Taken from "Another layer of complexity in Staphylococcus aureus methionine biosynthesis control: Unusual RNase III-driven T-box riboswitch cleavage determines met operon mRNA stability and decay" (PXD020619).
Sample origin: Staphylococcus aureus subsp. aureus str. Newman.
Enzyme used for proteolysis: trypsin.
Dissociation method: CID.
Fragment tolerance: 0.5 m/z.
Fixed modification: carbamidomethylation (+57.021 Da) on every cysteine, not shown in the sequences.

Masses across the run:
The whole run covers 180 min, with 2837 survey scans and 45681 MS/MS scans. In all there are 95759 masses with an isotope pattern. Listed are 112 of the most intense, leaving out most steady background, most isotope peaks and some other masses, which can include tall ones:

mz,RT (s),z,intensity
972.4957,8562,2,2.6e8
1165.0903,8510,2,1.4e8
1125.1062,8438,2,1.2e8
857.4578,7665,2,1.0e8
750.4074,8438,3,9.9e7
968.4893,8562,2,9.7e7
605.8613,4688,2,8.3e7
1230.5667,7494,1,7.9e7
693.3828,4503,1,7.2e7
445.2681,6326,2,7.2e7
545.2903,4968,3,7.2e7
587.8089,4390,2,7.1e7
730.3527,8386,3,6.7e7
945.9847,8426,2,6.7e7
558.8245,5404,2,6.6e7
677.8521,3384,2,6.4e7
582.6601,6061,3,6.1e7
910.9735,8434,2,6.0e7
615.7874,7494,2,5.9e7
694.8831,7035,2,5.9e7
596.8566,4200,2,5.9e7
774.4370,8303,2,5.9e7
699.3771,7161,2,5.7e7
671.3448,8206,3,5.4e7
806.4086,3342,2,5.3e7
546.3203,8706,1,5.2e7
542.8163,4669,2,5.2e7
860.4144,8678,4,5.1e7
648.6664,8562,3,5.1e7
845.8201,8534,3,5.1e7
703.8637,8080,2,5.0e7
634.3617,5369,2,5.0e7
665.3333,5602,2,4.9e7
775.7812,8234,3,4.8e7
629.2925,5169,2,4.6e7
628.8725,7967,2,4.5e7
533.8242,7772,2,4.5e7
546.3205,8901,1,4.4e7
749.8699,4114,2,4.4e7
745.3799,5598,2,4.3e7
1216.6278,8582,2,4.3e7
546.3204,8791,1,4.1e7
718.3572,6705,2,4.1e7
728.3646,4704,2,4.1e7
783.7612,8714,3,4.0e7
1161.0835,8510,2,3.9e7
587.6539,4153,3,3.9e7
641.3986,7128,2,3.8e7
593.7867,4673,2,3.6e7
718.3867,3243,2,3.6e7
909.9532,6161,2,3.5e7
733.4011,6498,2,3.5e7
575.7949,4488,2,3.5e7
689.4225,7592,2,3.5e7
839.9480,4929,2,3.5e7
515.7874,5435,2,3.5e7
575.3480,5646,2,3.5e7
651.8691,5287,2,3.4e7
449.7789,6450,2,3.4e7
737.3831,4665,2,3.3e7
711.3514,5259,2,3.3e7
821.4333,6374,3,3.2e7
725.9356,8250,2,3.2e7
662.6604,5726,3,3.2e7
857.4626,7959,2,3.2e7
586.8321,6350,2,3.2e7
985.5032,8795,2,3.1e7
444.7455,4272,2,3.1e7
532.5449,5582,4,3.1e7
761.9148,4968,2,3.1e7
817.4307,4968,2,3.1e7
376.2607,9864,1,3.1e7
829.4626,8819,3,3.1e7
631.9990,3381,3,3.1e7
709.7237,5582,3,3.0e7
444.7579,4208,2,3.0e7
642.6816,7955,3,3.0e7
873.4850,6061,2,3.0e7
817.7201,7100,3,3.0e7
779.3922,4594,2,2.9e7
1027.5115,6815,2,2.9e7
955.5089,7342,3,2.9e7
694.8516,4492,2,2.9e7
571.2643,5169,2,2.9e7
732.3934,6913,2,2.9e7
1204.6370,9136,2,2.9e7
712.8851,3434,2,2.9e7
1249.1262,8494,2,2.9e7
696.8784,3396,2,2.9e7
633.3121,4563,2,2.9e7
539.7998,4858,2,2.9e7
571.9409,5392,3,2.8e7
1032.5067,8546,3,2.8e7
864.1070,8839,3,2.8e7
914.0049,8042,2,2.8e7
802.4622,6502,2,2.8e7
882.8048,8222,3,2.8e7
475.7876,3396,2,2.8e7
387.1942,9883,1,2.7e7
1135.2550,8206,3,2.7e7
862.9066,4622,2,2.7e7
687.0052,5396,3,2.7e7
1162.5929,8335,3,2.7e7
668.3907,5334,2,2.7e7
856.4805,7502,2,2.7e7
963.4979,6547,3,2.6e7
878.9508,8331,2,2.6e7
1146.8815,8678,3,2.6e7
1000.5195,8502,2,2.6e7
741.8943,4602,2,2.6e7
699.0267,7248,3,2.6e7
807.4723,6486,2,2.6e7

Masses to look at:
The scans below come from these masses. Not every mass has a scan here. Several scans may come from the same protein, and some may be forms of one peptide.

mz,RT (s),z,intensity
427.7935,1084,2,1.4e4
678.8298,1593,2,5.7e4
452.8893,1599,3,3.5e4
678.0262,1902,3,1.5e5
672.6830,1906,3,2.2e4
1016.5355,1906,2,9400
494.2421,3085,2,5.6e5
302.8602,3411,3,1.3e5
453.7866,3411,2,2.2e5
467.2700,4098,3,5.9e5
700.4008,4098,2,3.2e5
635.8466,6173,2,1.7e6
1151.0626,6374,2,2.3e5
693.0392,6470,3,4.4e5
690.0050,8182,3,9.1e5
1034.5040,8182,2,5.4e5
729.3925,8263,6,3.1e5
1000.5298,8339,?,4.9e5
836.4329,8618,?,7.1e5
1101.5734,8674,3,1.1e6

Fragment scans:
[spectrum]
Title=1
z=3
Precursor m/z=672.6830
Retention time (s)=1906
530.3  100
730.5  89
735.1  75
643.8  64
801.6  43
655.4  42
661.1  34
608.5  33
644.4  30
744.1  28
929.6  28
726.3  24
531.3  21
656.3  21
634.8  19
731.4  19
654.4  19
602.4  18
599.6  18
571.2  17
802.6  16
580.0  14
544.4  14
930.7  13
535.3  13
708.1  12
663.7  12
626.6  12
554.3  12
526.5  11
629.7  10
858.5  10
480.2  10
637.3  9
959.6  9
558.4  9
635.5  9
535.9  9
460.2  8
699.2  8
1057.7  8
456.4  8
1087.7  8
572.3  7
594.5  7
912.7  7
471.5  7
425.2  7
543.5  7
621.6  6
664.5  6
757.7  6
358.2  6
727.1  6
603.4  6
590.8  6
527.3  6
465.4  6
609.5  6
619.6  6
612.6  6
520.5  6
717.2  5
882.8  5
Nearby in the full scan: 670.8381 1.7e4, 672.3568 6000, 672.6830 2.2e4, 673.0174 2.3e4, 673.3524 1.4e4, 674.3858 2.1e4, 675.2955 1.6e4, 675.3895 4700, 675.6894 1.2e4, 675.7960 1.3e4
Fragment annotation: y5 (530.3), y8 +ASI (801.6), y9 +Q (929.6), y9²⁺ (465.4), y10 +Q (1057.7), y11²⁺ +T (580.0), y13²⁺ +QQ (708.1), y14²⁺ +V (757.7), b6 (602.4), b8 +QQ (858.5), b9 +T (959.6), b10 +Q (1087.7), b10²⁺ (544.4), b11²⁺ +Q (608.5), b14²⁺ +ASI (744.1), y9-H2O²⁺ (456.4), y10-H2O²⁺ (520.5), b11-H2O²⁺ (599.6), b14-H2O²⁺ (735.1), y12²⁺ or b12²⁺ (643.8), y7 or b7 (730.5), y5+i (531.3), b6+i (603.4), y8+i (802.6), y9+i (930.7)
Peptide: KSSAEVQQTQQASIPASQK (confidence 0.99)

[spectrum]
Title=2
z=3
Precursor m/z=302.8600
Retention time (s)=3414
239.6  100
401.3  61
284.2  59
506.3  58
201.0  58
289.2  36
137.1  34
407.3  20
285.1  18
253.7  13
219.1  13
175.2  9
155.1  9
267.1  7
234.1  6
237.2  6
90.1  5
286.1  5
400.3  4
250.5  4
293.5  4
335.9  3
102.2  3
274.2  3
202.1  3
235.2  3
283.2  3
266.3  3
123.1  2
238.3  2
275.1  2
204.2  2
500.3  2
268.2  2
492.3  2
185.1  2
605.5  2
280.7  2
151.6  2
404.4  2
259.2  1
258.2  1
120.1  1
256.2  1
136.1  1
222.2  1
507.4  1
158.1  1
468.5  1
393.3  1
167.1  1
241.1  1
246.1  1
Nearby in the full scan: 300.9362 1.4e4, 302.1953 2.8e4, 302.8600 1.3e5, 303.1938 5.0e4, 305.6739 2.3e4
Fragment annotation: y1 +K[Label:13C(6)15N(2)] (155.1), y3 +VF (401.3), y4 +V (500.3), y6²⁺ +IG (335.9), b2 +VH (237.2), b4 +IG (407.3), b4²⁺ (204.2), b5 +V (506.3), b5²⁺ (253.7), y1-H2O (137.1), y2-H2O (284.2), b2-H2O (219.1), b5+i (507.4)
Peptide: VHIGVVFK[Label:13C(6)15N(2)] (confidence 0.99)

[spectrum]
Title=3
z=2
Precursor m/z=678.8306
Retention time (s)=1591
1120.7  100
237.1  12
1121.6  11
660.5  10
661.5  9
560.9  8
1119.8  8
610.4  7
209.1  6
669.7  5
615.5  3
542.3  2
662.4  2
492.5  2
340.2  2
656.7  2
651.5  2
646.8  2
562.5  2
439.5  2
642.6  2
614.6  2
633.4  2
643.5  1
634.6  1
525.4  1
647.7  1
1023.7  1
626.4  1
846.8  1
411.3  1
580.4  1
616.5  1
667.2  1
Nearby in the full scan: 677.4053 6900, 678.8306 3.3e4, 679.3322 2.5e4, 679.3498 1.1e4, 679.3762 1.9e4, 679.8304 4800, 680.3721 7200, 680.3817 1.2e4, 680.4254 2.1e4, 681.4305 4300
Fragment annotation: y10 (1120.7), y10²⁺ (560.9), y11²⁺ +V (610.4), b2 +HV (237.1), a2 (209.1), prec-H2O²⁺ (669.7), y10+i (1121.6)
Peptide: HVPSSFNSQSTR[Label:13C(6)15N(4)] (confidence 0.65)

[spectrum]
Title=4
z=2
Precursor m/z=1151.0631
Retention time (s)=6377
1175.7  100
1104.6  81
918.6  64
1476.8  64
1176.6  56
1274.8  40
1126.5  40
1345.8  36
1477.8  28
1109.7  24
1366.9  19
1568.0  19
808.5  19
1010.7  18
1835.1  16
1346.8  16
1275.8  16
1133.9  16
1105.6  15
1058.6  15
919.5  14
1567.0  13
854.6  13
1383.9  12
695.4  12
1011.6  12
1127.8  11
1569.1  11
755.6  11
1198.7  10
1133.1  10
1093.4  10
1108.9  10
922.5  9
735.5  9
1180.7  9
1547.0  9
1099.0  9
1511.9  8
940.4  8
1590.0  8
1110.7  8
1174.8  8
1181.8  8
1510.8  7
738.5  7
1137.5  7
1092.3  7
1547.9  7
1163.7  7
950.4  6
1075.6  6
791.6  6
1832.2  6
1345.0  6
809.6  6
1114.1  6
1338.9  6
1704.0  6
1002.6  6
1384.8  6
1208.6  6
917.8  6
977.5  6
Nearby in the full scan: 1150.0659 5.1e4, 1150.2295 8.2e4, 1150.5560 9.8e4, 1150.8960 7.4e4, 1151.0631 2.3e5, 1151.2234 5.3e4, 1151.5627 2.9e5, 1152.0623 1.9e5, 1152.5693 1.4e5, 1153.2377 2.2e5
Fragment annotation: y7 (755.6), y8 +Y (918.6), y9 +W (1104.6), y10 +A (1175.7), y11 +V (1274.8), y12 +A (1345.8), y13 +M (1476.8), y14 +I (1590.0), y15 +N (1704.0), y19²⁺ (1058.6), b11 (1126.5), b13 +AW (1383.9), b14 +Y (1547.0), y7-NH3 (738.5), b7-NH3 (695.4), b8-NH3 (808.5), b10-NH3 (1010.7), b11-NH3 (1109.7), b12-NH3 (1180.7), b8-NH3+i (809.6), y8+i (919.5), b10-NH3+i (1011.6), y9+i (1105.6), b11-NH3+i (1110.7), y10+i (1176.6), b12-NH3+i (1181.8), y11+i (1275.8), y12+i (1346.8), b13+i (1384.8), y13+i (1477.8), b14+i (1547.9)
Peptide: ANLGNQNIMAVAWYQNSAEAK[Label:13C(6)15N(2)] (confidence 0.99)

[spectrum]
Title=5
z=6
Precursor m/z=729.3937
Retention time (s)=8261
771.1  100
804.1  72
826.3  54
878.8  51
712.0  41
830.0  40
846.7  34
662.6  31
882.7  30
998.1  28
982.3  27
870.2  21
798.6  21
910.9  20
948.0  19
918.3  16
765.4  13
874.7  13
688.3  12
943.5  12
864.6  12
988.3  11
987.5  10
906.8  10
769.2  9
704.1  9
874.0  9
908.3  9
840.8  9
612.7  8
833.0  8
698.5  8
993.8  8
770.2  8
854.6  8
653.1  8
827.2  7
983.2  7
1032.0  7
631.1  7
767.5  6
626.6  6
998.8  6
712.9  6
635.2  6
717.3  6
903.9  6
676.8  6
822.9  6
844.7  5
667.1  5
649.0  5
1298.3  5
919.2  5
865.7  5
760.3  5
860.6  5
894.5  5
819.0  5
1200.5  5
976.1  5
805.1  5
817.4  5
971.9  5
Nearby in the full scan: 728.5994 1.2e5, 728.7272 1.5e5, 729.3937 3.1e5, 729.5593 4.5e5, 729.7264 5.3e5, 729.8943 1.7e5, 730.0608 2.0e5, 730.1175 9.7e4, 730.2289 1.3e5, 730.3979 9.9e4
Fragment annotation: y7 (894.5), y10²⁺ +EYH (662.6), y11²⁺ +V (712.0), y13²⁺ +NQ (833.0), y16²⁺ +PVI (987.5), y19³⁺ +SIK[Label:13C(6)15N(2)] (771.1), y20³⁺ +V (804.1), y21³⁺ +Q (846.7), y22³⁺ +A (870.2), b11²⁺ (612.7), b14²⁺ +LEA (769.2), b15²⁺ +L (826.3), b16²⁺ +L (882.7), b17²⁺ +A (918.3), b18²⁺ +Q (982.3)
Peptide: NIGVSNFEPEHLEALLAQVSIK[Label:13C(6)15N(2)]PVINQVEYHPYLTQHK[Label:13C(6)15N(2)] (confidence 0.75)

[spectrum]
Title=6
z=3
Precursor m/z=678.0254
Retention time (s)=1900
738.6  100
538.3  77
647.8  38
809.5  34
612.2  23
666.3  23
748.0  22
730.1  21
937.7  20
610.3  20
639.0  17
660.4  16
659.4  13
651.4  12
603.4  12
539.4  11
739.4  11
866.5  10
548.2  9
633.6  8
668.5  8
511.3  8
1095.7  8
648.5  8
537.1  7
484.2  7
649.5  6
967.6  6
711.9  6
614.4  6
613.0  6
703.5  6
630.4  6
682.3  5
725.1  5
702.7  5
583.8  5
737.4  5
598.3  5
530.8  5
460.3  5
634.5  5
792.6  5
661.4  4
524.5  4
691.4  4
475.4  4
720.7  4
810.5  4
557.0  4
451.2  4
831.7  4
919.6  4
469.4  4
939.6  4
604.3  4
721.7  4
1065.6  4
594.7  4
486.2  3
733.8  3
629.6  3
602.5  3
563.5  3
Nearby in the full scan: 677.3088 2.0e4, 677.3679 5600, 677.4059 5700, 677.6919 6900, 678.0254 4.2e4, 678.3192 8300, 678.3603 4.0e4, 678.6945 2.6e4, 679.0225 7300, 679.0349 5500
Fragment annotation: y5 (538.3), y6 +I (651.4), y7 +S (738.6), y8 +A (809.5), y9 +Q (937.7), y9²⁺ (469.4), y10 +Q (1065.6), b5 (511.3), b6 +V (610.3), b8 +QQ (866.5), b9 +T (967.6), b10 +Q (1095.7), b10²⁺ (548.2), b14²⁺ (748.0), y6-H2O (633.6), b11-H2O²⁺ (603.4), b12-H2O²⁺ or y12-H2O²⁺ (639.0), y12²⁺ or b12²⁺ (647.8), y5+i (539.4), y7+i (739.4), y8+i (810.5)
Peptide: K[Label:13C(6)15N(2)]SSAEVQQTQQASIPASQK[Label:13C(6)15N(2)] (confidence 0.99)

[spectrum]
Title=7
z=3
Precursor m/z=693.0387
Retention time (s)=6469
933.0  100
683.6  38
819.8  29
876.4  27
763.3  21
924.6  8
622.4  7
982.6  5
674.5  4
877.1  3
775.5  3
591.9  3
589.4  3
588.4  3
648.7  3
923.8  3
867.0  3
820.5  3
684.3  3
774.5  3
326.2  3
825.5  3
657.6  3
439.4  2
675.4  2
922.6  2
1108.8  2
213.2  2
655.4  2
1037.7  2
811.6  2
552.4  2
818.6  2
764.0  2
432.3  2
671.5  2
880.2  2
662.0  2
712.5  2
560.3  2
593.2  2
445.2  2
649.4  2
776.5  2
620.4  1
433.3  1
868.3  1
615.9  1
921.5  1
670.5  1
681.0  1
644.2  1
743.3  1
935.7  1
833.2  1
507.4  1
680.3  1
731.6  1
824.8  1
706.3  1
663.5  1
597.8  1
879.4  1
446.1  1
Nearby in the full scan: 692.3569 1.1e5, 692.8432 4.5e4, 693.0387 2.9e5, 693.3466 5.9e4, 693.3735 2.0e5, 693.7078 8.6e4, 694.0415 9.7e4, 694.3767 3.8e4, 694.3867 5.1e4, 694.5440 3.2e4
Fragment annotation: y9²⁺ (591.9), y12²⁺ +NDN (763.3), y13²⁺ +L (819.8), y14²⁺ +L (876.4), y15²⁺ +L (933.0), y16²⁺ +V (982.6), b2 +IV (213.2), b3 +L (326.2)
Peptide: IVLLLNDNNNK[Label:13C(6)15N(2)]FWDNTK[Label:13C(6)15N(2)] (confidence 0.99)

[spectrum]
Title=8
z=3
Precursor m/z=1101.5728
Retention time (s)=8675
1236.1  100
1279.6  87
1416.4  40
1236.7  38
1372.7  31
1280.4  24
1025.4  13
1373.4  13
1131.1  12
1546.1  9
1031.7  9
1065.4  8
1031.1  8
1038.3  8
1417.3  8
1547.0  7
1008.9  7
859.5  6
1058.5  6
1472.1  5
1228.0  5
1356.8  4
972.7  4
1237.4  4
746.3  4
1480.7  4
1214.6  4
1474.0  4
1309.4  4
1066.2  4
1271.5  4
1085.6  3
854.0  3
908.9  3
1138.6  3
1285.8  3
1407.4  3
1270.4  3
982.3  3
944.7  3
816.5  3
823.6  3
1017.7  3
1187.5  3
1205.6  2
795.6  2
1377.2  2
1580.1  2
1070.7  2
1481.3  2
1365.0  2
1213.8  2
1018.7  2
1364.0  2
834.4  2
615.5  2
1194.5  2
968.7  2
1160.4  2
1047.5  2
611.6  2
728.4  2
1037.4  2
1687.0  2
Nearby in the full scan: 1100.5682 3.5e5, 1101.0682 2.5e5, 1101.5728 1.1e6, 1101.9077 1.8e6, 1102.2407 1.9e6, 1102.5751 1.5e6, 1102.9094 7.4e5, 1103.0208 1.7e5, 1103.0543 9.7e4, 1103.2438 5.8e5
Fragment annotation: y9 (1017.7), y14²⁺ (795.6), y19²⁺ (1065.4), y20²⁺ +M (1131.1), y22²⁺ +PL (1236.1), y23²⁺ +S (1279.6), y27³⁺ (1031.1), b6 (746.3), y11-H2O (1213.8), b6-H2O (728.4), b9-H2O or y27-NH3³⁺ (1025.4), y27²⁺ or b27²⁺ (1546.1)
Peptide: IVMESWSPLMNAQILNDETIK[Label:13C(6)15N(2)]DIAQELGK[Label:13C(6)15N(2)] (confidence 0.90)

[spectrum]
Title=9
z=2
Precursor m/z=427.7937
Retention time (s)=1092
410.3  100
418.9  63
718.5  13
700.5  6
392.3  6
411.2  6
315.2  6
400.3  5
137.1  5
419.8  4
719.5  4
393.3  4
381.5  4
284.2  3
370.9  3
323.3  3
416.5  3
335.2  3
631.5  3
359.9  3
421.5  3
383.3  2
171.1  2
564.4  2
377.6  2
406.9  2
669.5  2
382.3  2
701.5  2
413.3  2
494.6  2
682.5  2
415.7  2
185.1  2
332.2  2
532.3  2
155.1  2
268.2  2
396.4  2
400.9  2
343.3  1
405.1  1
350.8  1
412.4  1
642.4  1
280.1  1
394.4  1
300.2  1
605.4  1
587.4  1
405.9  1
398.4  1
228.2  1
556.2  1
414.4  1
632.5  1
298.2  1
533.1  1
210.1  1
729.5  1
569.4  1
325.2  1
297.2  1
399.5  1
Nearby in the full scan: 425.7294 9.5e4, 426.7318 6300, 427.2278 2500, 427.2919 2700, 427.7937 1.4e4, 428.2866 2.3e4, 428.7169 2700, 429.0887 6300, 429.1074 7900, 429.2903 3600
Fragment annotation: y3 +LLK[Label:13C(6)15N(2)] (381.5), y5 +HI (631.5), y6 +S (718.5), y6²⁺ (359.9), prec-H2O²⁺ (418.9), y5+i (632.5), y6+i (719.5)
Peptide: K[Label:13C(6)15N(2)]SHILLK[Label:13C(6)15N(2)] (confidence 0.99)

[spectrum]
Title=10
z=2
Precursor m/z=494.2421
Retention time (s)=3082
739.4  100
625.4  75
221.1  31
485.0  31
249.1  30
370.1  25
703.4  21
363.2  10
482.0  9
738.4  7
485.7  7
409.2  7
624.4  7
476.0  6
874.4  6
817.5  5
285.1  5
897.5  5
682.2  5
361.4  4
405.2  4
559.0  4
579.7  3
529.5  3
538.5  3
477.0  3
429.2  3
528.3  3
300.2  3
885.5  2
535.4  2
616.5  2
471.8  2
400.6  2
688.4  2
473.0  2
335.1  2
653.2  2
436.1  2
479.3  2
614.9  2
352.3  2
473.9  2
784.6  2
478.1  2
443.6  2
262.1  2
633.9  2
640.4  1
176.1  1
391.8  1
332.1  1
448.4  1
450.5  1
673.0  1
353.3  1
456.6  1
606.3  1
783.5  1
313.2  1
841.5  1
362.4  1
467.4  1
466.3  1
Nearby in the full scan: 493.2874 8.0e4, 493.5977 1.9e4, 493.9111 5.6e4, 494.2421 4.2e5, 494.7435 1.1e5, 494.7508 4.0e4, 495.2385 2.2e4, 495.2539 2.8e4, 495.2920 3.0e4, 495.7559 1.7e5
Fragment annotation: y2 +DR[Label:13C(6)15N(4)] (300.2), y3 +E (429.2), y4 +V (528.3), y5 +P (625.4), y6 +N (739.4), y6²⁺ (370.1), b2 +TF (249.1), b3 +N (363.2), b6 +PVE (688.4), a2 (221.1), a3 (335.1), prec-H2O²⁺ (485.0)
Peptide: TFNPVEDR[Label:13C(6)15N(4)] (confidence 0.99)

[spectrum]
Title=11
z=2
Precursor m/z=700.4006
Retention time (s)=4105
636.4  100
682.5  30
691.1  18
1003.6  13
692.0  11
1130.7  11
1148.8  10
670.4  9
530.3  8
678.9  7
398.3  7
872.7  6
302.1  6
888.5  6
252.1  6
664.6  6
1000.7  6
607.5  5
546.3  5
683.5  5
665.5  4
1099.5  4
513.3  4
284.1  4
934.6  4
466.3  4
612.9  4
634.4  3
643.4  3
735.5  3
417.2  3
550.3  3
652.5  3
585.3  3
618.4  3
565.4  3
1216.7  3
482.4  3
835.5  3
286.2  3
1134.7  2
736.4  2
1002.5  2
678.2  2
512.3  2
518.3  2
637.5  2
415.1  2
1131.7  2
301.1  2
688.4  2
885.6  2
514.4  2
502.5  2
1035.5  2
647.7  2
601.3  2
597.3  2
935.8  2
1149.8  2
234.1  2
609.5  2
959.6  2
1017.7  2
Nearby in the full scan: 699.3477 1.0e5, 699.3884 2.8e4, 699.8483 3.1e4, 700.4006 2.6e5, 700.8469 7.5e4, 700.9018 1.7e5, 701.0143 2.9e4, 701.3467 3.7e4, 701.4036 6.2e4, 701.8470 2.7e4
Fragment annotation: y2 +PK[Label:13C(6)15N(2)] (252.1), y4 +TI (466.3), y5 +V (565.4), y6 +V (664.6), y7 +A (735.5), y8 +H (872.7), y9 +Q (1000.7), y11²⁺ +NV (607.5), b2 +WN (301.1), b7 (835.5), b8 +V (934.6), b10 +TI (1148.8), b2-NH3 (284.1), b9-H2O (1017.7), b10-H2O (1130.7), prec-H2O²⁺ (691.1), b8+i (935.8), b10+i (1149.8)
Peptide: WNVQHAVVTIPK[Label:13C(6)15N(2)] (confidence 0.99)

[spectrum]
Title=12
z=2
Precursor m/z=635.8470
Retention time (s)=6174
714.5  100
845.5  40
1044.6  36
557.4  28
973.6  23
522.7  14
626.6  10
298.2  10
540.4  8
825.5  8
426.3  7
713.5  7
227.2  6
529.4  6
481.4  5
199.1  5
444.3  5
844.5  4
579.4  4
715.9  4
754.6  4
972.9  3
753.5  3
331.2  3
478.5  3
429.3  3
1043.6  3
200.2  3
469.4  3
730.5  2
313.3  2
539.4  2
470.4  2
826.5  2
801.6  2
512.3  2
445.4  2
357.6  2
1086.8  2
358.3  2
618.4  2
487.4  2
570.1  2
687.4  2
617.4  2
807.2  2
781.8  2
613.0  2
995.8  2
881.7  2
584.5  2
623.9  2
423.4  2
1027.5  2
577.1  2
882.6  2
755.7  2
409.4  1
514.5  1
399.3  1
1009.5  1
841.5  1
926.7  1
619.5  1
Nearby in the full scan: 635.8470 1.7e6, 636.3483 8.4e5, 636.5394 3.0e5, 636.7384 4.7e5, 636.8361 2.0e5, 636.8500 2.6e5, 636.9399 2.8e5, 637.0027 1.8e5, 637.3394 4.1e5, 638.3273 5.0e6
Fragment annotation: y4 (470.4), y6 +PF (714.5), y7 +M (845.5), y9 +AQ (1044.6), y9²⁺ (522.7), y10²⁺ +I (579.4), b2 +LI (227.2), b4 +AQ (426.3), b5 +M (557.4), b7 +PF (801.6), b5-H2O (539.4), b5-NH3 (540.4), a5 (529.4), y2 or b3 (298.2), y8 or b9 (973.6)
Peptide: LIAQMPFGDIR[Label:13C(6)15N(4)] (confidence 0.99)

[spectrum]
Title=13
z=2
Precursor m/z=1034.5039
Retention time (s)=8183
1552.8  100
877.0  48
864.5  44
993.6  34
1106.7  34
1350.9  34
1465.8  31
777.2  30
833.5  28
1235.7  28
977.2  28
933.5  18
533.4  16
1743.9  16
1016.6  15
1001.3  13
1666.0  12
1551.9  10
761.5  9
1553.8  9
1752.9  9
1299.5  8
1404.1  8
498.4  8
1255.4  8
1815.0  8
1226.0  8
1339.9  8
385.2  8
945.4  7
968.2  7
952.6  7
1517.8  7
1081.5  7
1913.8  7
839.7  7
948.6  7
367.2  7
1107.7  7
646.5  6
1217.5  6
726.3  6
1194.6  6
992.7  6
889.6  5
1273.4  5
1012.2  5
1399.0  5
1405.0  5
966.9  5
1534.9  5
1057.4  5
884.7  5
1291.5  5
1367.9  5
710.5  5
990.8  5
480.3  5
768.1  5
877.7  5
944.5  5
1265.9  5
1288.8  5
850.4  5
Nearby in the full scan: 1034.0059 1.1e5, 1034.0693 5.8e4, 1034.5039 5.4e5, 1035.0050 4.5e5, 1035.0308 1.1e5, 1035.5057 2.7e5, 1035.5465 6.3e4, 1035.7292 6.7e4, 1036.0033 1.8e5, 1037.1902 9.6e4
Fragment annotation: y5 (533.4), y6 +I (646.5), y8 +SM (864.5), y9 +E (993.6), y10 +L (1106.7), y11 +E (1235.7), y12 +D (1350.9), y13 +D (1465.8), y14 +S (1552.8), y14²⁺ (777.2), y15 +I (1666.0), y16 +S (1752.9), y16²⁺ (877.0), y17²⁺ +I (933.5), y18²⁺ +S (977.2), b12 (1291.5), b16 (1743.9), b17 +A (1815.0), b18 +V (1913.8), y14-H2O (1534.9), y14-H2O²⁺ (768.1), b4-H2O (385.2), b5-H2O (498.4), b9-H2O (944.5), b10-H2O (1057.4), b14-H2O (1517.8), b8 or y15²⁺ (833.5), y10+i (1107.7), y14+i (1553.8)
Peptide: DSISISDDELESMIAHAVK[Label:13C(6)15N(2)] (confidence 0.99)

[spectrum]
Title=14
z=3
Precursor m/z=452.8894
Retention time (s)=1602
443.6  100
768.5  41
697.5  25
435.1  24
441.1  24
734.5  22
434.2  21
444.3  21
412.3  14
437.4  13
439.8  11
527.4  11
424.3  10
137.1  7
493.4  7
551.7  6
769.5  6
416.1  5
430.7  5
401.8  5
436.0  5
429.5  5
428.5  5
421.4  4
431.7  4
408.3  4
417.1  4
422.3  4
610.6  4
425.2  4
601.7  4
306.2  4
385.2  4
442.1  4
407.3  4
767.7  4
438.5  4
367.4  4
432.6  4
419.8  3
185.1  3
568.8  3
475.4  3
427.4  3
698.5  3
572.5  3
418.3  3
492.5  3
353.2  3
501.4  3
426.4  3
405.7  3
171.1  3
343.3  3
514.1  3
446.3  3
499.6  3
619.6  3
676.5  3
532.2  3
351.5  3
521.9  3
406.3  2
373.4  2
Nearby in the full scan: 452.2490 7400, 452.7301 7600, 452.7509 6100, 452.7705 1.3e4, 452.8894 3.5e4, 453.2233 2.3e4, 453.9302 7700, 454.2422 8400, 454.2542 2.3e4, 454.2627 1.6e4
Fragment annotation: y1 +R[Label:13C(6)15N(4)] (185.1), y4 +QST (501.4), b10-H2O²⁺ (527.4), a3 (306.2)
Peptide: HVPSSFNSQSTR[Label:13C(6)15N(4)] (confidence 0.50)

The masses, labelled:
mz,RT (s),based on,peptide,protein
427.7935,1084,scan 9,K[Label:13C(6)15N(2)]SHILLK[Label:13C(6)15N(2)],"5'-nucleotidase, lipoprotein e(P4) family protein (A0A0H3K5Z1)"
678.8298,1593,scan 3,HVPSSFNSQSTR[Label:13C(6)15N(4)] (uncertain),"Uncharacterized protein (A0A0H3K9I0), if the peptide is right"
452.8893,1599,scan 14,HVPSSFNSQSTR[Label:13C(6)15N(4)] (uncertain),"Uncharacterized protein (A0A0H3K9I0), if the peptide is right"
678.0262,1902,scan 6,K[Label:13C(6)15N(2)]SSAEVQQTQQASIPASQK[Label:13C(6)15N(2)],"5'-nucleotidase, lipoprotein e(P4) family protein (A0A0H3K5Z1)"
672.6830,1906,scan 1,KSSAEVQQTQQASIPASQK,"5'-nucleotidase, lipoprotein e(P4) family protein (A0A0H3K5Z1)"
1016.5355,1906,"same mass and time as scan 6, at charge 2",K[Label:13C(6)15N(2)]SSAEVQQTQQASIPASQK[Label:13C(6)15N(2)],"5'-nucleotidase, lipoprotein e(P4) family protein (A0A0H3K5Z1)"
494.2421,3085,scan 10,TFNPVEDR[Label:13C(6)15N(4)],Uncharacterized protein (A0A0H3K9I0)
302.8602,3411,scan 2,VHIGVVFK[Label:13C(6)15N(2)],MutT/nudix family protein (A0A0H3KGZ4)
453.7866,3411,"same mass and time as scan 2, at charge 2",VHIGVVFK[Label:13C(6)15N(2)],MutT/nudix family protein (A0A0H3KGZ4)
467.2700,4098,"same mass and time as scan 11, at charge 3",WNVQHAVVTIPK[Label:13C(6)15N(2)],Oxidoreductase (A0A0H3KH77)
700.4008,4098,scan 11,WNVQHAVVTIPK[Label:13C(6)15N(2)],Oxidoreductase (A0A0H3KH77)
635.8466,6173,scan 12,LIAQMPFGDIR[Label:13C(6)15N(4)],Uncharacterized protein (A0A0H3K9I0)
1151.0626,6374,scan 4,ANLGNQNIMAVAWYQNSAEAK[Label:13C(6)15N(2)],"5'-nucleotidase, lipoprotein e(P4) family protein (A0A0H3K5Z1)"
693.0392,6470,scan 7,IVLLLNDNNNK[Label:13C(6)15N(2)]FWDNTK[Label:13C(6)15N(2)],Uncharacterized protein (A0A0H3K9I0)
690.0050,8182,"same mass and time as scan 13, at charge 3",DSISISDDELESMIAHAVK[Label:13C(6)15N(2)],Uncharacterized protein (A0A0H3K9I0)
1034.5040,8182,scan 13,DSISISDDELESMIAHAVK[Label:13C(6)15N(2)],Uncharacterized protein (A0A0H3K9I0)
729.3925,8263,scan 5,NIGVSNFEPEHLEALLAQVSIK[Label:13C(6)15N(2)]PVINQVEYHPYLTQHK[Label:13C(6)15N(2)] (uncertain),"Oxidoreductase (A0A0H3KH77), if the peptide is right"
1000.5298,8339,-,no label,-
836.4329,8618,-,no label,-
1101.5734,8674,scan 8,IVMESWSPLMNAQILNDETIK[Label:13C(6)15N(2)]DIAQELGK[Label:13C(6)15N(2)],Oxidoreductase (A0A0H3KH77)

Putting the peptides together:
- Scans 1, 4, 6 and 9: 3 peptides of 5'-nucleotidase, lipoprotein e(P4) family protein (NWMN_0249, A0A0H3K5Z1). These scans cover residues 32-71 and 187-193 of its 296 residues.
- Scans 7, 10, 12 and 13: 4 peptides of Uncharacterized protein (NWMN_1941, A0A0H3K9I0). These scans cover residues 28-46, 59-75, 179-189 and 196-203 of its 208 residues. Scans 3 and 14 may belong here too.
- Scans 8 and 11: 2 peptides of Oxidoreductase (NWMN_1678, A0A0H3KH77). These scans cover residues 185-213 and 222-233 of its 277 residues. Scan 5 may belong here too.